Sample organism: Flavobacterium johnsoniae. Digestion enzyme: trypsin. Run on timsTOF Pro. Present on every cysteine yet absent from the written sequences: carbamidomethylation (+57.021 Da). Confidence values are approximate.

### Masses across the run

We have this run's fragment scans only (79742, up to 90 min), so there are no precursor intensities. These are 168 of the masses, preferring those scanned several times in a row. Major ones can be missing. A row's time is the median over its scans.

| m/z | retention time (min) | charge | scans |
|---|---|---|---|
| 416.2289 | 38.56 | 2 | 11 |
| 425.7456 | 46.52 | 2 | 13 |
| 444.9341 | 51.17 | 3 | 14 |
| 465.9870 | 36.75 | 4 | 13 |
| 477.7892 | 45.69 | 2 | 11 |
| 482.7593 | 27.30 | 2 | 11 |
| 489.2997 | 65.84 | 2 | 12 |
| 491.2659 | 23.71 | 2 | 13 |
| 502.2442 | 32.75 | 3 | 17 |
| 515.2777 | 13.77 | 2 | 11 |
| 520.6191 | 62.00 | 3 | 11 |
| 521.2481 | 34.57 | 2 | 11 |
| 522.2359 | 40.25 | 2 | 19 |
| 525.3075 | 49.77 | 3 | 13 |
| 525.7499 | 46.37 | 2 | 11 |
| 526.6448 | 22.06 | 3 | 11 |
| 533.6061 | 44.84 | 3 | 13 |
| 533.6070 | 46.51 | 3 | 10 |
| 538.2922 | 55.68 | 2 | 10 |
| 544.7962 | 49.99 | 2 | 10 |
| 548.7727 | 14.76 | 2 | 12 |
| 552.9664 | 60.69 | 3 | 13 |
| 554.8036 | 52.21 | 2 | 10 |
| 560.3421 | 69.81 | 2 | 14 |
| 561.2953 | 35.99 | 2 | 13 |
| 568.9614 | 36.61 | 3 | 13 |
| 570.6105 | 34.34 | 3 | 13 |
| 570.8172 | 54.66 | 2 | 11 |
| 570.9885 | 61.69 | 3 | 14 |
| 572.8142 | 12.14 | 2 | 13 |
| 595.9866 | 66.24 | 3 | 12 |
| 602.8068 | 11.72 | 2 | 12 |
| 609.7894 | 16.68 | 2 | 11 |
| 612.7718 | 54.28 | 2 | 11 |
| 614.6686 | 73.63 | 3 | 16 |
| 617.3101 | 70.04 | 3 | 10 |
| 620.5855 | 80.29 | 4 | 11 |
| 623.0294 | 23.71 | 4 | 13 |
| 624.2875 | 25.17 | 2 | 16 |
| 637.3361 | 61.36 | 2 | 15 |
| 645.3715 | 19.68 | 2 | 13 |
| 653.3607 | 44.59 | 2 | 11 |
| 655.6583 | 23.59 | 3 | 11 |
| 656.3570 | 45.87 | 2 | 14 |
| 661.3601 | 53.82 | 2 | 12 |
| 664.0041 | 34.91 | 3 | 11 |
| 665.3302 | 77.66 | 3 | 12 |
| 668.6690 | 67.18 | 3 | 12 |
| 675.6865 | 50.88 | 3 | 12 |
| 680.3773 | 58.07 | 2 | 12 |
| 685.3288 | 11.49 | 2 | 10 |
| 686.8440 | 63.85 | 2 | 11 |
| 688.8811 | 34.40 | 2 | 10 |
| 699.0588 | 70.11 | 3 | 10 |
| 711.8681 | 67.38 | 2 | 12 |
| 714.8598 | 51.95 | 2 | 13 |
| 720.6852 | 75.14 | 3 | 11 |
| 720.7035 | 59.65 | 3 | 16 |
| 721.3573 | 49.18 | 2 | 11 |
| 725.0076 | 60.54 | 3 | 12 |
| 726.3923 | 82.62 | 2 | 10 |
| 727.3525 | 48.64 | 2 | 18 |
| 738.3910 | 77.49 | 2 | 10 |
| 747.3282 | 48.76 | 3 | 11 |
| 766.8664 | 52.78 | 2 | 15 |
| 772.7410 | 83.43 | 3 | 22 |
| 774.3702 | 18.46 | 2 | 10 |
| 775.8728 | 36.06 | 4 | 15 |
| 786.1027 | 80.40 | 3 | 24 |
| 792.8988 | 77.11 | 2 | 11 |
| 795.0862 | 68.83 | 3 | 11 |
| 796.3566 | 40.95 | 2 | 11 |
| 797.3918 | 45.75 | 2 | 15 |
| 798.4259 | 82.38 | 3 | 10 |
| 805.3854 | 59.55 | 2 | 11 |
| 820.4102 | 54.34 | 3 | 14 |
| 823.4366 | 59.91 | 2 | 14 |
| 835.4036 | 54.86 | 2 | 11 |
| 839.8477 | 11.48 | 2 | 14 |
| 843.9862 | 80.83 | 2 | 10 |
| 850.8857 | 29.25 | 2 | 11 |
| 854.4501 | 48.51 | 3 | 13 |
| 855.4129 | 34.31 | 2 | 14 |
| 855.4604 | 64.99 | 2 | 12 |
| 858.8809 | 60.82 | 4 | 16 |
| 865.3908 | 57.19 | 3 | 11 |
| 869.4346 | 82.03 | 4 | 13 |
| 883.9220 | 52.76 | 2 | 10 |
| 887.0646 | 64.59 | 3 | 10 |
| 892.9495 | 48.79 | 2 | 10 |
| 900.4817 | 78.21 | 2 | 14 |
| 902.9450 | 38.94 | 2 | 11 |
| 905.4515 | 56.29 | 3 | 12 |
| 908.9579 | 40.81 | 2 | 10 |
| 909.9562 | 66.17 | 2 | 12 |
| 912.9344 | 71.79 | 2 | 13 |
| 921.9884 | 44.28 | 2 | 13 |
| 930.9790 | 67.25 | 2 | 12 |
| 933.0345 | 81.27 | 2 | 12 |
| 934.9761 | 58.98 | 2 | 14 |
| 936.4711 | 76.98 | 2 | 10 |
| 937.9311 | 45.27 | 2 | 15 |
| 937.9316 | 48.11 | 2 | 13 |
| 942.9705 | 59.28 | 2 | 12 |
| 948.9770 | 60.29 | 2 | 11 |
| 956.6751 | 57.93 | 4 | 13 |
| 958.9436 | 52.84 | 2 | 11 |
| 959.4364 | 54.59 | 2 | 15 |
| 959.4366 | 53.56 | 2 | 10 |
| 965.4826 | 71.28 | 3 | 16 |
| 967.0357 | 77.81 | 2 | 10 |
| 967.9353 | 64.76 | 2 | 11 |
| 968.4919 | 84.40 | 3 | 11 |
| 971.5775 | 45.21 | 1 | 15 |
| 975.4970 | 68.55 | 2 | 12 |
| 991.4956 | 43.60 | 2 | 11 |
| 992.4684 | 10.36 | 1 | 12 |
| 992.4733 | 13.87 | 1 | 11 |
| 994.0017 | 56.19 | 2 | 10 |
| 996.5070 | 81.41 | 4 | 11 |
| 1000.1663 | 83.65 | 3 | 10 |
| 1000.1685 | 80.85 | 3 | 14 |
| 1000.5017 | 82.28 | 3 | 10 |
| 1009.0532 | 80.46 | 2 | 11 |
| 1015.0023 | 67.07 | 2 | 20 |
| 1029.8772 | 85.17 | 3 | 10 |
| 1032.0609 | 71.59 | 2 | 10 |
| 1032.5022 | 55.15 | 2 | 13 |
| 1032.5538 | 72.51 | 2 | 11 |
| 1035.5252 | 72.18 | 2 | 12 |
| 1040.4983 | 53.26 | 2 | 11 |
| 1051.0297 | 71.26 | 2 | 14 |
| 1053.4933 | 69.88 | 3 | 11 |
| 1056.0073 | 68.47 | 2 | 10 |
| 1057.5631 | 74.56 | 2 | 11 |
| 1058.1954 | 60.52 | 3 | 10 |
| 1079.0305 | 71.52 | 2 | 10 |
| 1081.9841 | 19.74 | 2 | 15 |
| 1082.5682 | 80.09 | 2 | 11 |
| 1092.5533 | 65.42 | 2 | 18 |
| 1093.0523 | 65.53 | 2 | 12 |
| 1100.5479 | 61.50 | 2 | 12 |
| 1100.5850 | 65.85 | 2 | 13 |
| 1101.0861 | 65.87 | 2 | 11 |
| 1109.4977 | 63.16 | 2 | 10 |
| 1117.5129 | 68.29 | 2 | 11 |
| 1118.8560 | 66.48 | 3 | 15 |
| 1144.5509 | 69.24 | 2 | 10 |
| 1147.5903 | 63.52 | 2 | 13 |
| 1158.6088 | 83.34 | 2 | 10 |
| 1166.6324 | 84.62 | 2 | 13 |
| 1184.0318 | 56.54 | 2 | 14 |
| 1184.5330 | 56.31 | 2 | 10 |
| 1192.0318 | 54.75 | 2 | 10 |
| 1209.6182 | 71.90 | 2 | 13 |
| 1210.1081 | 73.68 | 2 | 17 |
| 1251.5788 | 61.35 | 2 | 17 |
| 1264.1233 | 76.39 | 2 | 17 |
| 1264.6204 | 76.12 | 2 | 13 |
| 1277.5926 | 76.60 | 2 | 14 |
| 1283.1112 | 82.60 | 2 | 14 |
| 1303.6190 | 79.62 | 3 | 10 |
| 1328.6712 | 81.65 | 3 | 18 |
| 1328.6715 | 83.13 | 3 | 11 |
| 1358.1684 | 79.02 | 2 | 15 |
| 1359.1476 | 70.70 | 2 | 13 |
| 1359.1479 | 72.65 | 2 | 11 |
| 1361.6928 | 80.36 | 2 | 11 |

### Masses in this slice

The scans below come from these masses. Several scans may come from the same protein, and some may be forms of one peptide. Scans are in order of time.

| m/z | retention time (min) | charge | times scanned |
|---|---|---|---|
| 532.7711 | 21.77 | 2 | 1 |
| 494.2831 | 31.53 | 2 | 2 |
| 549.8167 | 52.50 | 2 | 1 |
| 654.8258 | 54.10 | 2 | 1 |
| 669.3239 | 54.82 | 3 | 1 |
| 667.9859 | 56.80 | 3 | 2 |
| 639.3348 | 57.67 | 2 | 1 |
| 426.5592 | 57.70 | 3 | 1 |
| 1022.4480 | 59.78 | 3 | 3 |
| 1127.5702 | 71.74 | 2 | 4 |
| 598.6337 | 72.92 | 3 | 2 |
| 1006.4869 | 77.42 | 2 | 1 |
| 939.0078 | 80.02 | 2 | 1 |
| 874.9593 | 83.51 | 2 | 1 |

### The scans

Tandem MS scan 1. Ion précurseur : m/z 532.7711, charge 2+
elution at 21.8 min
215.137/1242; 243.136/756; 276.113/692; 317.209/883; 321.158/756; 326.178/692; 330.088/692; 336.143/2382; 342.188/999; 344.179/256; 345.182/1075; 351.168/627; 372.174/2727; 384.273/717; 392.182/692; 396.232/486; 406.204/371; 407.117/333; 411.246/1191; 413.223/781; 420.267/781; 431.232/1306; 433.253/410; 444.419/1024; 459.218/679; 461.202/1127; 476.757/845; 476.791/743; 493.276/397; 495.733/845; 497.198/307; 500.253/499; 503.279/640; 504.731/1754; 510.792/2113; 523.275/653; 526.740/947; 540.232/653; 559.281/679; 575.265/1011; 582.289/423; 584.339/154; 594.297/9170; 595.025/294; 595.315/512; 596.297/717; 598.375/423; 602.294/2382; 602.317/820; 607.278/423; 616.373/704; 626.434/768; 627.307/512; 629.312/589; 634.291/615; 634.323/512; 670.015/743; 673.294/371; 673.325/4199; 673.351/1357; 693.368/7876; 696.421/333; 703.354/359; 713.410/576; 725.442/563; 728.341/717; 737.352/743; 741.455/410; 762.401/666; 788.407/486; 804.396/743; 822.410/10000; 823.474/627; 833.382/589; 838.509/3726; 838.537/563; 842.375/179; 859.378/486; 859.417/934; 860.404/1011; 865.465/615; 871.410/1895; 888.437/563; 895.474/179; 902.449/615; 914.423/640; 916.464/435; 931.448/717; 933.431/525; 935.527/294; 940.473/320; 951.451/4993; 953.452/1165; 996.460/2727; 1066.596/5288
Likeliest peptide: LEEVYANAR
Reliability: confident, 99%
From: Transcription elongation factor GreA (greA, A5FJJ8)
Explained peaks: y4+ 431.232; y5+ 594.297; y6+ 693.368; y7+ 822.410; y8+ 951.451; b2+ 243.136; b3+ 372.174; y3-H2O+ 342.188; y4-H2O+ 413.223; y7-H2O+ 804.396; y8-H2O+ 933.431; a2+ 215.137; a3+ 344.179; EVY internal 392.182

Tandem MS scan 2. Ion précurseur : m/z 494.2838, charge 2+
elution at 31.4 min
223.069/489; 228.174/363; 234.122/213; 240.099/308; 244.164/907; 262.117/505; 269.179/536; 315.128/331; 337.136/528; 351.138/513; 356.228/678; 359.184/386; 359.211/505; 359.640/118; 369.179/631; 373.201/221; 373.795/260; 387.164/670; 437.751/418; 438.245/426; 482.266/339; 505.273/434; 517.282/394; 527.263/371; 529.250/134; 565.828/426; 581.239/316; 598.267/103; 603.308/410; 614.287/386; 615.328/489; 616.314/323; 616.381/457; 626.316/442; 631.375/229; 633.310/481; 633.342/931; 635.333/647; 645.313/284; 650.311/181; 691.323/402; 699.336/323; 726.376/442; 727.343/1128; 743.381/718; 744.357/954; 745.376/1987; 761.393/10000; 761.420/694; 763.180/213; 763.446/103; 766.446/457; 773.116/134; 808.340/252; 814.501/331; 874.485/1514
Likeliest peptide: LIQQFNPK
Reliability: confident, 99%
From: methylmalonyl-CoA mutase (Fjoh_0014, A5FP21)
Explained peaks: y2+ 244.164; y4+ 505.273; y5+ 633.342; y6+ 761.393; y7+ 874.485; y7++ 437.751; y5-NH3+ 616.314; y6-NH3+ 744.357; FN-CO internal 234.122; FN internal 262.117; IQQF internal 517.282

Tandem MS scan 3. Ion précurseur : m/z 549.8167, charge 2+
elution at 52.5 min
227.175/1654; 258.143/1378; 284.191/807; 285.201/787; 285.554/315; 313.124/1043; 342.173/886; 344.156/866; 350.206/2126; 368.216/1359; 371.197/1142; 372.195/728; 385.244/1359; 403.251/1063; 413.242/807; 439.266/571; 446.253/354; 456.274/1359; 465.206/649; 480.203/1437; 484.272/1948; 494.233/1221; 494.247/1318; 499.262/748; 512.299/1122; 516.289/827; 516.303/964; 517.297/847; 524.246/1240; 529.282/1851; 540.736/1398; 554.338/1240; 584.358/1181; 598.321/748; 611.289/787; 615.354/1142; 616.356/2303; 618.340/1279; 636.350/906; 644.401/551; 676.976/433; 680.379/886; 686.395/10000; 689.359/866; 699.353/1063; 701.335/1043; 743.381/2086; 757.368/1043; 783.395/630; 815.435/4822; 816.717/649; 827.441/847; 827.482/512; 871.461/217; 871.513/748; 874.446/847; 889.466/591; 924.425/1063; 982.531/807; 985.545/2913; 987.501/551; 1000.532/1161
Likeliest peptide: LGLEAVNNIR
Reliability: confident, 99%
From: Candidate alpha-glycosidase Glycoside hydrolase family 97 (Fjoh_3805, A5FD99)
Explained peaks: y4+ 516.289; y5+ 615.354; y6+ 686.395; y7+ 815.435; y9+ 985.545; b4+ 413.242; b5+ 484.272; y4-NH3+ 499.262; y5-NH3+ 598.321; a4+ 385.244

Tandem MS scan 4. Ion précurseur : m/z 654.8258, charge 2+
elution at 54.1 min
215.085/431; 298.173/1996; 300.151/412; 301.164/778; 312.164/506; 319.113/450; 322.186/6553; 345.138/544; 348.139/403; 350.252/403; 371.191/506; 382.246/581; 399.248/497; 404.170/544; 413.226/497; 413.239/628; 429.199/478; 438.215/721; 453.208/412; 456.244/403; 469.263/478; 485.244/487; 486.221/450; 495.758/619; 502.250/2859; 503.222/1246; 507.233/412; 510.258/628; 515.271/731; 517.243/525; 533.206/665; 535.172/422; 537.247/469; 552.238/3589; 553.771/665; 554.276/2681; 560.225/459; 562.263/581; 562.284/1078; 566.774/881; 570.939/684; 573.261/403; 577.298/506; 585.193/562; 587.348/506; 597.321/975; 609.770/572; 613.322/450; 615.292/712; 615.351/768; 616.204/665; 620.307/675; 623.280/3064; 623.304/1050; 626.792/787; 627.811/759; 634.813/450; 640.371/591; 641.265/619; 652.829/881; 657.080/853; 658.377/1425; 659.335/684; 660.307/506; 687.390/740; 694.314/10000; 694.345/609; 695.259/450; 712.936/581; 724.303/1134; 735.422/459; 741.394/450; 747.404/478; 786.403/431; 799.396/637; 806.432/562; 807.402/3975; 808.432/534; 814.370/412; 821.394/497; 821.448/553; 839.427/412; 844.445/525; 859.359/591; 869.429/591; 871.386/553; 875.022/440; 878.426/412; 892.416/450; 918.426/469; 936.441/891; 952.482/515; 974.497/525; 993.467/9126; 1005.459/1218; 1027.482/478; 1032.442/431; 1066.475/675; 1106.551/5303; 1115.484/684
Likeliest peptide: RMVDLASANGM(+15.99)K
Reliability: probable, 90%
From: Candidate alpha-glycosidase Glycoside hydrolase family 97 (Fjoh_3805, A5FD99)
Explained peaks: y6+ 623.280; y7+ 694.314; y8+ 807.402; b4+ 502.250; b8+ 844.445; y9-NH3++ 453.208; b5-H2O+ 597.321; b11-NH3++ 573.261

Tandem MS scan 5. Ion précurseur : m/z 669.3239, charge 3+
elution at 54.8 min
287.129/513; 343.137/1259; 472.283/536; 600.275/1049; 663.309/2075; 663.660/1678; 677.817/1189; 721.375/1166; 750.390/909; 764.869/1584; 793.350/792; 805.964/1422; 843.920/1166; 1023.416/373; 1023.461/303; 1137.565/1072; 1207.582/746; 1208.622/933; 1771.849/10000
Likeliest peptide: SFSGVYSAAIKNDENFEK
Reliability: possible, 60%
Runners-up: other (possible, 40%)
From: methylmalonyl-CoA mutase (Fjoh_0014, A5FP21), if the peptide is right
Explained peaks: y8+ 1023.461; y10+ 1207.582; y13++ 764.869; y16+ 1771.849; parent-H2O+++ 663.309

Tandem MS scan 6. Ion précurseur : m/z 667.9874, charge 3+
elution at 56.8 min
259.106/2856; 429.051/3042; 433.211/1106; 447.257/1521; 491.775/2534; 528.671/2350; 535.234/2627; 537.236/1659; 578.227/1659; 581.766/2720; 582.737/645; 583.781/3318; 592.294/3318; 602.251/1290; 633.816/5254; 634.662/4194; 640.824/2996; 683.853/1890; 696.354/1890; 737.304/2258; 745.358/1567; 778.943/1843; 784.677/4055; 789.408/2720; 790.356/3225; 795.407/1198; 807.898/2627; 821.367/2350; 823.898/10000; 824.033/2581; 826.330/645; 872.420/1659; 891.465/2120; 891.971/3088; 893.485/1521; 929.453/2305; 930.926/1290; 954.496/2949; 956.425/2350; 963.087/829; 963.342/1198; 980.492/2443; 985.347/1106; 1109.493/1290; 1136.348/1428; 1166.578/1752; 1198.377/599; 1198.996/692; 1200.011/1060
Likeliest peptide: SGNVYDSLGEAYLADGDKK
Reliability: probable, 90%
From: CubicO group peptidase, beta-lactamase class C family (SAMN05444388_11120, A0A1M5T7T5)
Explained peaks: y4+ 447.257; y9+ 980.492; y11+ 1166.578; y11++ 583.781; y13++ 683.853; y16++ 872.420; y17++ 929.453; b3+ 259.106; y8-H2O+ 891.465

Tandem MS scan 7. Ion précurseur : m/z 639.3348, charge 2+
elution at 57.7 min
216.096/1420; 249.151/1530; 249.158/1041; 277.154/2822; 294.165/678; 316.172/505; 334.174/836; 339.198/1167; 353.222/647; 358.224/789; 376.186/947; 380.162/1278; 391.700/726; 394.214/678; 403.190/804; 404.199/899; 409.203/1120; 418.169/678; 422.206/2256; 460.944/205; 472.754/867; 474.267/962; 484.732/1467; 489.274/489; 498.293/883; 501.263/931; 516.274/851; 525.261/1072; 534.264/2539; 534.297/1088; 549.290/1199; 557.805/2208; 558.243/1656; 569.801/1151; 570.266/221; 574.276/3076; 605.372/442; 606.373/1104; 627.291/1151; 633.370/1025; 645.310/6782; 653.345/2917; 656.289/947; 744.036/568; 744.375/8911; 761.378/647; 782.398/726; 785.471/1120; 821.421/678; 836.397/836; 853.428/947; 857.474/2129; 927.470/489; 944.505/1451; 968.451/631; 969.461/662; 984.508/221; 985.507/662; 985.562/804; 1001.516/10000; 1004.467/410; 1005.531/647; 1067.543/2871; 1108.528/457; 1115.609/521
Likeliest peptide: YIGSLVADFHR
Reliability: confident, 99%
From: Fructose-1,6-bisphosphatase class 1 (fbp, A5FMJ5)
Explained peaks: y4+ 574.276; y5+ 645.310; y6+ 744.375; y7+ 857.474; y8+ 944.505; y8++ 472.754; y9+ 1001.516; y9++ 501.263; y10++ 557.805; b2+ 277.154; b3+ 334.174; b5+ 534.297; b6+ 633.370; y5-H2O+ 627.291; y8-NH3+ 927.470; y9-NH3+ 984.508; y10-NH3++ 549.290; b3-H2O+ 316.172; b4-H2O+ 403.190; b5-H2O+ 516.274; a2+ 249.158; a6+ 605.372

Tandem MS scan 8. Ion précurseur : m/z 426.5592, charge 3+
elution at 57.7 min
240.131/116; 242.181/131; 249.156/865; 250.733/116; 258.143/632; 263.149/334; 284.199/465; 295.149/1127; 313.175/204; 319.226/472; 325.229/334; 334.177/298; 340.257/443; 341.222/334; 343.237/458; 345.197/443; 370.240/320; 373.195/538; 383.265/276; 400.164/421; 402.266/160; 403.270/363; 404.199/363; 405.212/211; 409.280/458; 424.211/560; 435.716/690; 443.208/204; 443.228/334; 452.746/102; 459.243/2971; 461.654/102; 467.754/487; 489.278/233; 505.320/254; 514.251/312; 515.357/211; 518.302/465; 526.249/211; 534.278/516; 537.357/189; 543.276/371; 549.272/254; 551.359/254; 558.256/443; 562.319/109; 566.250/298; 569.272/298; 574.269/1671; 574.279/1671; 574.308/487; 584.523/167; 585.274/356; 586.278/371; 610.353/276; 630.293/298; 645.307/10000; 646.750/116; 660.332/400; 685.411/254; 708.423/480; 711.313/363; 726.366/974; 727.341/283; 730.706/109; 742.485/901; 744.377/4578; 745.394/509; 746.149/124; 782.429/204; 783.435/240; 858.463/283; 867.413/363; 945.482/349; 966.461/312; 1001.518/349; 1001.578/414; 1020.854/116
The same neutral mass as scan 7, in a different charge state and at about the same time. Shared peaks include that scan's b3+, y4+, y5+, y6+ and y9+.
Likeliest peptide: YIGSLVADFHR
Reliability: confident, 99%
From: Fructose-1,6-bisphosphatase class 1 (fbp, A5FMJ5)
Explained peaks: y3+ 459.243; y4+ 574.269; y5+ 645.307; y6+ 744.377; y9+ 1001.518; b3+ 334.177; y2-NH3+ 295.149; y6-H2O+ 726.366; y6-NH3+ 727.341; b10-H2O++ 543.276; a2+ 249.156; IGS internal 258.143

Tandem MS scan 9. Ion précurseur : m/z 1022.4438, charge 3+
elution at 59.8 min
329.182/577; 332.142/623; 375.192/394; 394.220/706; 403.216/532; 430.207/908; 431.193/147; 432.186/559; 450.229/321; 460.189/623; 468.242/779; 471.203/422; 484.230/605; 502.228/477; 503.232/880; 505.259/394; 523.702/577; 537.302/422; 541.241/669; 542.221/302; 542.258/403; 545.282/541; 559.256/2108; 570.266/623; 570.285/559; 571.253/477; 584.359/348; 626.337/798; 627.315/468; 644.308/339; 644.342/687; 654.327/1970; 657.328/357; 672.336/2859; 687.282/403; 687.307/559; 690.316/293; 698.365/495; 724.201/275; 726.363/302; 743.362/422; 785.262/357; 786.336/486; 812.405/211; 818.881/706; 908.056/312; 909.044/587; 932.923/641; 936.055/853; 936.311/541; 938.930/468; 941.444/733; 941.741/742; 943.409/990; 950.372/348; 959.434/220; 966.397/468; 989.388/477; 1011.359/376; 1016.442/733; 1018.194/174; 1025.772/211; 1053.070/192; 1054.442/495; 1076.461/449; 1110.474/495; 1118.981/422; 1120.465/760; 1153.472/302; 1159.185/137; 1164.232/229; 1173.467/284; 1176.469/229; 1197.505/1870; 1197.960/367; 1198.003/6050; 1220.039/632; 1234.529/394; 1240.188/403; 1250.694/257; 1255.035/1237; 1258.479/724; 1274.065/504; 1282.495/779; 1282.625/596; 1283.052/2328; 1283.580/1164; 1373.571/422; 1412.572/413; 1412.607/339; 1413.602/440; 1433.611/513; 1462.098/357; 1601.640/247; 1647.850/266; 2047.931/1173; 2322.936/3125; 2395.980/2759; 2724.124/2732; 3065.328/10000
Likeliest peptide: EIVCGIASEENDDFITVQGSDNCHNNK
Reliability: probable, 90%
From: Fructose-1,6-bisphosphatase class 1 (fbp, A5FMJ5)
Explained peaks: y3+ 375.192; y6+ 786.336; y10+ 1173.467; y12+ 1373.571; y12++ 687.307; y20+ 2322.936; y21++ 1197.505; y24+ 2724.124; b4+ 502.228; b5+ 559.256; b6+ 672.336; b7+ 743.362; b9+ 959.434; y20-NH3++ 1153.472; b4-H2O+ 484.230; b5-H2O+ 541.241; b6-H2O+ 654.327; b8-H2O+ 812.405; b9-H2O+ 941.444; a6+ 644.342; parent-H2O+++ 1016.442; parent+ 3065.328; TVQ internal 329.182; IVCG internal 430.207

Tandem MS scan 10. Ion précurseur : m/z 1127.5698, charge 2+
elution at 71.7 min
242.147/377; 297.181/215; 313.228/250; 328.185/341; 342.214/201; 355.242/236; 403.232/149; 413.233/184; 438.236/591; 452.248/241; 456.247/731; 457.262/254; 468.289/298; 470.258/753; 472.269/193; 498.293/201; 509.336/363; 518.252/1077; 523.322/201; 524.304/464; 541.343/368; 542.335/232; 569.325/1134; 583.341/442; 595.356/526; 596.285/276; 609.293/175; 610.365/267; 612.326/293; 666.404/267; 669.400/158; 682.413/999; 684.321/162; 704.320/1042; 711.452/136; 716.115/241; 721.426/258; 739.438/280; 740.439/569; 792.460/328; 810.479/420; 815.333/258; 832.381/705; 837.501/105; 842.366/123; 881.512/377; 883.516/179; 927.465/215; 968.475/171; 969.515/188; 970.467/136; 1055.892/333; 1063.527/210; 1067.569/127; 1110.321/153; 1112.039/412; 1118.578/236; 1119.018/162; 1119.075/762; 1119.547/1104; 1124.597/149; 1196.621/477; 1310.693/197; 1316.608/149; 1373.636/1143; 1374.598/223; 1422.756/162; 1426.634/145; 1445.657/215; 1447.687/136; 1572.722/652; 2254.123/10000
Likeliest peptide: AGLVDIIGAAGEQNIQGEDQQK
Reliability: confident, 99%
From: Fructose-1,6-bisphosphatase class 1 (fbp, A5FMJ5)
Explained peaks: y3+ 403.232; y4+ 518.252; y6+ 704.320; y7+ 832.381; y11+ 1316.608; y12+ 1373.636; y15+ 1572.722; y20++ 1063.527; b3+ 242.147; b5+ 456.247; b6+ 569.325; b7+ 682.413; b8+ 739.438; b9+ 810.479; b10+ 881.512; b12+ 1067.569; b15+ 1422.756; y8-H2O+ 927.465; y13-H2O+ 1426.634; b5-H2O+ 438.236; b8-H2O+ 721.426; b9-H2O+ 792.460; parent-H2O++ 1118.578; parent-NH3++ 1119.075; parent+ 2254.123; LVD internal 328.185

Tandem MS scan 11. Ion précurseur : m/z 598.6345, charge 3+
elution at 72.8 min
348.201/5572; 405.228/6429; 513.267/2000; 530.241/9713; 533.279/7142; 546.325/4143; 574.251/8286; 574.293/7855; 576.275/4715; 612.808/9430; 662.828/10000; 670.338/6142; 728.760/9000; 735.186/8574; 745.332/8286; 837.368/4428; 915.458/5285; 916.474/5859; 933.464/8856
Likeliest peptide: EDPLHILDVDNQMVR
Reliability: probable, 90%
From: methylmalonyl-CoA mutase (Fjoh_0014, A5FP21)
Explained peaks: y3+ 405.228; y4+ 533.279; y11++ 670.338; b8+ 933.464; b10++ 574.293; y6-NH3+ 745.332; b5-H2O+ 574.251; b8-H2O+ 915.458; PLH internal 348.201

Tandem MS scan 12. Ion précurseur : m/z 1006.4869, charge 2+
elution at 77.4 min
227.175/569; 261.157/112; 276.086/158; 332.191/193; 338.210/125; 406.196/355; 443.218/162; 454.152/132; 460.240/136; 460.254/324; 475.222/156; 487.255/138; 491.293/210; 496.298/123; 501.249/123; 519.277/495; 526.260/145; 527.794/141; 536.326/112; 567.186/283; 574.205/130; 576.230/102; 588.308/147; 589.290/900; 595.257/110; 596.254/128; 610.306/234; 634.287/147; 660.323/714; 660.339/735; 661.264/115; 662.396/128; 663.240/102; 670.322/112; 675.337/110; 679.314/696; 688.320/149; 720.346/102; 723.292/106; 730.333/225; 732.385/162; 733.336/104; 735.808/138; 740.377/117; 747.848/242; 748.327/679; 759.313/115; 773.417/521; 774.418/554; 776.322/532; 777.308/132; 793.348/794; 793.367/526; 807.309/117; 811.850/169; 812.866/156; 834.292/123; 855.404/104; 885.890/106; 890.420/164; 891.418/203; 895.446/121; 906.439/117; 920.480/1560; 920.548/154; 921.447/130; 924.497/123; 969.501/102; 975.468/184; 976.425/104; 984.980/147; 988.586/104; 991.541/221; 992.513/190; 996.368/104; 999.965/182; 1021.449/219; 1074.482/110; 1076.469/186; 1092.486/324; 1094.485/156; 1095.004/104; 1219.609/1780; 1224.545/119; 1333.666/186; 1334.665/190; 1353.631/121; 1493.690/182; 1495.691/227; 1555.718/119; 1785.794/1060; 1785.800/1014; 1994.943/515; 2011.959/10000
Likeliest peptide: LLYECNPMAFIAEQAGGK
Reliability: confident, 99%
From: Fructose-1,6-bisphosphatase class 1 (fbp, A5FMJ5)
Explained peaks: y3+ 261.157; y4+ 332.191; y5+ 460.254; y6+ 589.290; y7+ 660.339; y8+ 773.417; y9+ 920.480; y12+ 1219.609; y12++ 610.306; y13+ 1333.666; y14+ 1493.690; y16+ 1785.794; b2+ 227.175; b4+ 519.277; b5+ 679.314; b6+ 793.348; b7+ 890.420; b8+ 1021.449; b9+ 1092.486; y5-NH3+ 443.218; y10-H2O++ 487.255; b6-NH3+ 776.322; b9-H2O+ 1074.482; parent+ 2011.959; LYE internal 406.196; YECN internal 567.186; y13+ iso1 1334.665

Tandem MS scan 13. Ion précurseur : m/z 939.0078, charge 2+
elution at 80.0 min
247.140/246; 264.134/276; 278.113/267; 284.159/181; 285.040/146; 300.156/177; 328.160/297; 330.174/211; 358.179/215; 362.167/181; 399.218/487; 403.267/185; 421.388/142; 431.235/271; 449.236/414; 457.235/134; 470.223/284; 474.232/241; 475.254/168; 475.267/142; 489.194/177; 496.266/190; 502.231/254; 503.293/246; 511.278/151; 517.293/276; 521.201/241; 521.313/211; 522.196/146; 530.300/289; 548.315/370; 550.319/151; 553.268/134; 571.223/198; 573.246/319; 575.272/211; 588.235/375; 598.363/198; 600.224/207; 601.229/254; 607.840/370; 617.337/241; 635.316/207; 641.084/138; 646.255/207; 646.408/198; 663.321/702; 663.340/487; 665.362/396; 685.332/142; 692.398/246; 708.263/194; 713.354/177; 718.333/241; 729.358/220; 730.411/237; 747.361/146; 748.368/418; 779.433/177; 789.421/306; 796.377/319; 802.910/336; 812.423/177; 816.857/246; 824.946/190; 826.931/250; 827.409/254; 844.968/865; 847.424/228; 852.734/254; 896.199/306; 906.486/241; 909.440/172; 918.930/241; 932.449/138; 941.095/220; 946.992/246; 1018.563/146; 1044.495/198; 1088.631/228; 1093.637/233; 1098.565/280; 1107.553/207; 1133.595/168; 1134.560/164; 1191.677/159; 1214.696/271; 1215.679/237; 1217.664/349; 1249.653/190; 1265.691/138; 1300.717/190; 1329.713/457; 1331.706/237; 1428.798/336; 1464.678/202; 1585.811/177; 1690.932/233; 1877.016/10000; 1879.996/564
Likeliest peptide: TSIFVDPVLEMIEGAKK
Reliability: probable, 90%
From: Pyridoxine 5'-phosphate synthase (pdxJ, A5FJ95)
Explained peaks: y4+ 403.267; y9+ 1018.563; y11+ 1214.696; y11++ 607.840; y12+ 1329.713; y12++ 665.362; y13+ 1428.798; y15++ 844.968; b4+ 449.236; b5+ 548.315; b6+ 663.340; y10-H2O++ 550.319; y14-H2O++ 779.433; b3-H2O+ 284.159; b4-H2O+ 431.235; b5-H2O+ 530.300; parent+ 1877.016

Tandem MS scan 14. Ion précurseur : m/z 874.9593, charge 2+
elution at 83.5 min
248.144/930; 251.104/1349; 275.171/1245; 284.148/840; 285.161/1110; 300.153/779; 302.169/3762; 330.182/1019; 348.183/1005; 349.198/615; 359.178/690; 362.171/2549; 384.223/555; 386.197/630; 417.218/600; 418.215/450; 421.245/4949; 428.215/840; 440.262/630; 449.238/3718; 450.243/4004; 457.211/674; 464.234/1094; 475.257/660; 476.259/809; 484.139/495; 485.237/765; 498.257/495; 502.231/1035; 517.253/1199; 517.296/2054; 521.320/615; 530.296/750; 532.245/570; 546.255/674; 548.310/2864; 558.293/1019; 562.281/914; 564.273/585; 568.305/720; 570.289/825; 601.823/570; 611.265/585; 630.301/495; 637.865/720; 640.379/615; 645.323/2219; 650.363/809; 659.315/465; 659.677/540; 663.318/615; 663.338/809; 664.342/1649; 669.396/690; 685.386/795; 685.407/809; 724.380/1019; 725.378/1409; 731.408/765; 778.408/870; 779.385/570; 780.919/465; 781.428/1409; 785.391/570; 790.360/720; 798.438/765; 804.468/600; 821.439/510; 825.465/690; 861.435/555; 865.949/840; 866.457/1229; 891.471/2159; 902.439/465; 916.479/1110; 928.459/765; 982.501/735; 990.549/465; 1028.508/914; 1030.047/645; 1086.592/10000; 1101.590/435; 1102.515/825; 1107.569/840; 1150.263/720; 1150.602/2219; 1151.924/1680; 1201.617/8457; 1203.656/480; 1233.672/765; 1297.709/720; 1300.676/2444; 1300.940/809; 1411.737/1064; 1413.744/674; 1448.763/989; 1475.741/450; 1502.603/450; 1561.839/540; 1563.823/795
Relative to scan 13, the neutral mass is about 128.10 Da lighter. Shared peaks include scan 13's b4+, b5+ and b6+. Moved by the same mass, divided by the ion's charge: scan 13's y4+ to 275.171 (y3+ here), y11+ to 1086.592 (y10+ here), y12+ to 1201.617 (y11+ here), y13+ to 1300.676 (y12+ here), y15++ to 780.919 (y14++ here).
Likeliest peptide: TSIFVDPVLEMIEGAK
Reliability: confident, 99%
From: Pyridoxine 5'-phosphate synthase (pdxJ, A5FJ95)
Explained peaks: y3+ 275.171; y5+ 517.296; y10+ 1086.592; y11+ 1201.617; y12+ 1300.676; y13++ 724.380; y14++ 780.919; b3+ 302.169; b4+ 449.238; b5+ 548.310; b6+ 663.338; b10+ 1101.590; y4-H2O+ 386.197; b5-H2O+ 530.296; b6-H2O+ 645.323; a4+ 421.245; parent-H2O++ 865.949; parent-NH3++ 866.457; IEG internal 300.153; FVD internal 362.171; IFVD internal 475.257

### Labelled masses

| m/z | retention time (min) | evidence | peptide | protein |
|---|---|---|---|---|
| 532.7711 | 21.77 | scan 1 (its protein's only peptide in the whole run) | LEEVYANAR | greA (rests on one peptide) |
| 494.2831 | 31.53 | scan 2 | LIQQFNPK | methylmalonyl-CoA mutase (A5FP21) |
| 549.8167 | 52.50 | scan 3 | LGLEAVNNIR | Candidate alpha-glycosidase Glycoside hydrolase family 97 (A5FD99) |
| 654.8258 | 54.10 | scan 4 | RMVDLASANGM(+15.99)K | Candidate alpha-glycosidase Glycoside hydrolase family 97 (A5FD99) |
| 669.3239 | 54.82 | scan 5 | SFSGVYSAAIKNDENFEK (uncertain) | methylmalonyl-CoA mutase (A5FP21), if the peptide is right |
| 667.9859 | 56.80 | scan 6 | SGNVYDSLGEAYLADGDKK | CubicO group peptidase, beta-lactamase class C family (A0A1M5T7T5) |
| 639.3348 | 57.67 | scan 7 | YIGSLVADFHR | fbp |
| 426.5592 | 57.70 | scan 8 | YIGSLVADFHR | fbp |
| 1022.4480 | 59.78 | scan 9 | EIVCGIASEENDDFITVQGSDNCHNNK | fbp |
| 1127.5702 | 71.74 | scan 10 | AGLVDIIGAAGEQNIQGEDQQK | fbp |
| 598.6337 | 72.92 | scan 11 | EDPLHILDVDNQMVR | methylmalonyl-CoA mutase (A5FP21) |
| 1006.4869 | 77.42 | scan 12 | LLYECNPMAFIAEQAGGK | fbp |
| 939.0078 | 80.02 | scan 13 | TSIFVDPVLEMIEGAKK | pdxJ |
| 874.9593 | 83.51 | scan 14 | TSIFVDPVLEMIEGAK | pdxJ |

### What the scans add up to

- Scans 2 and 11: 2 peptides of methylmalonyl-CoA mutase (Fjoh_0014, A5FP21). These scans cover residues 303-310 and 467-481 of its 711 residues. Scan 5 may belong here too.
- Scans 3 and 4: 2 peptides of Candidate alpha-glycosidase Glycoside hydrolase family 97 (Fjoh_3805, A5FD99). These scans cover residues 68-77 and 283-294 of its 615 residues.
- Scans 7, 8, 9, 10 and 12: 4 peptides of Fructose-1,6-bisphosphatase class 1 (fbp, A5FMJ5). These scans cover residues 47-68, 85-111, 244-254 and 277-294 of its 334 residues.
- Scans 13 and 14: 2 peptides of Pyridoxine 5'-phosphate synthase (pdxJ, A5FJ95). These scans cover residues 128-144 of its 237 residues.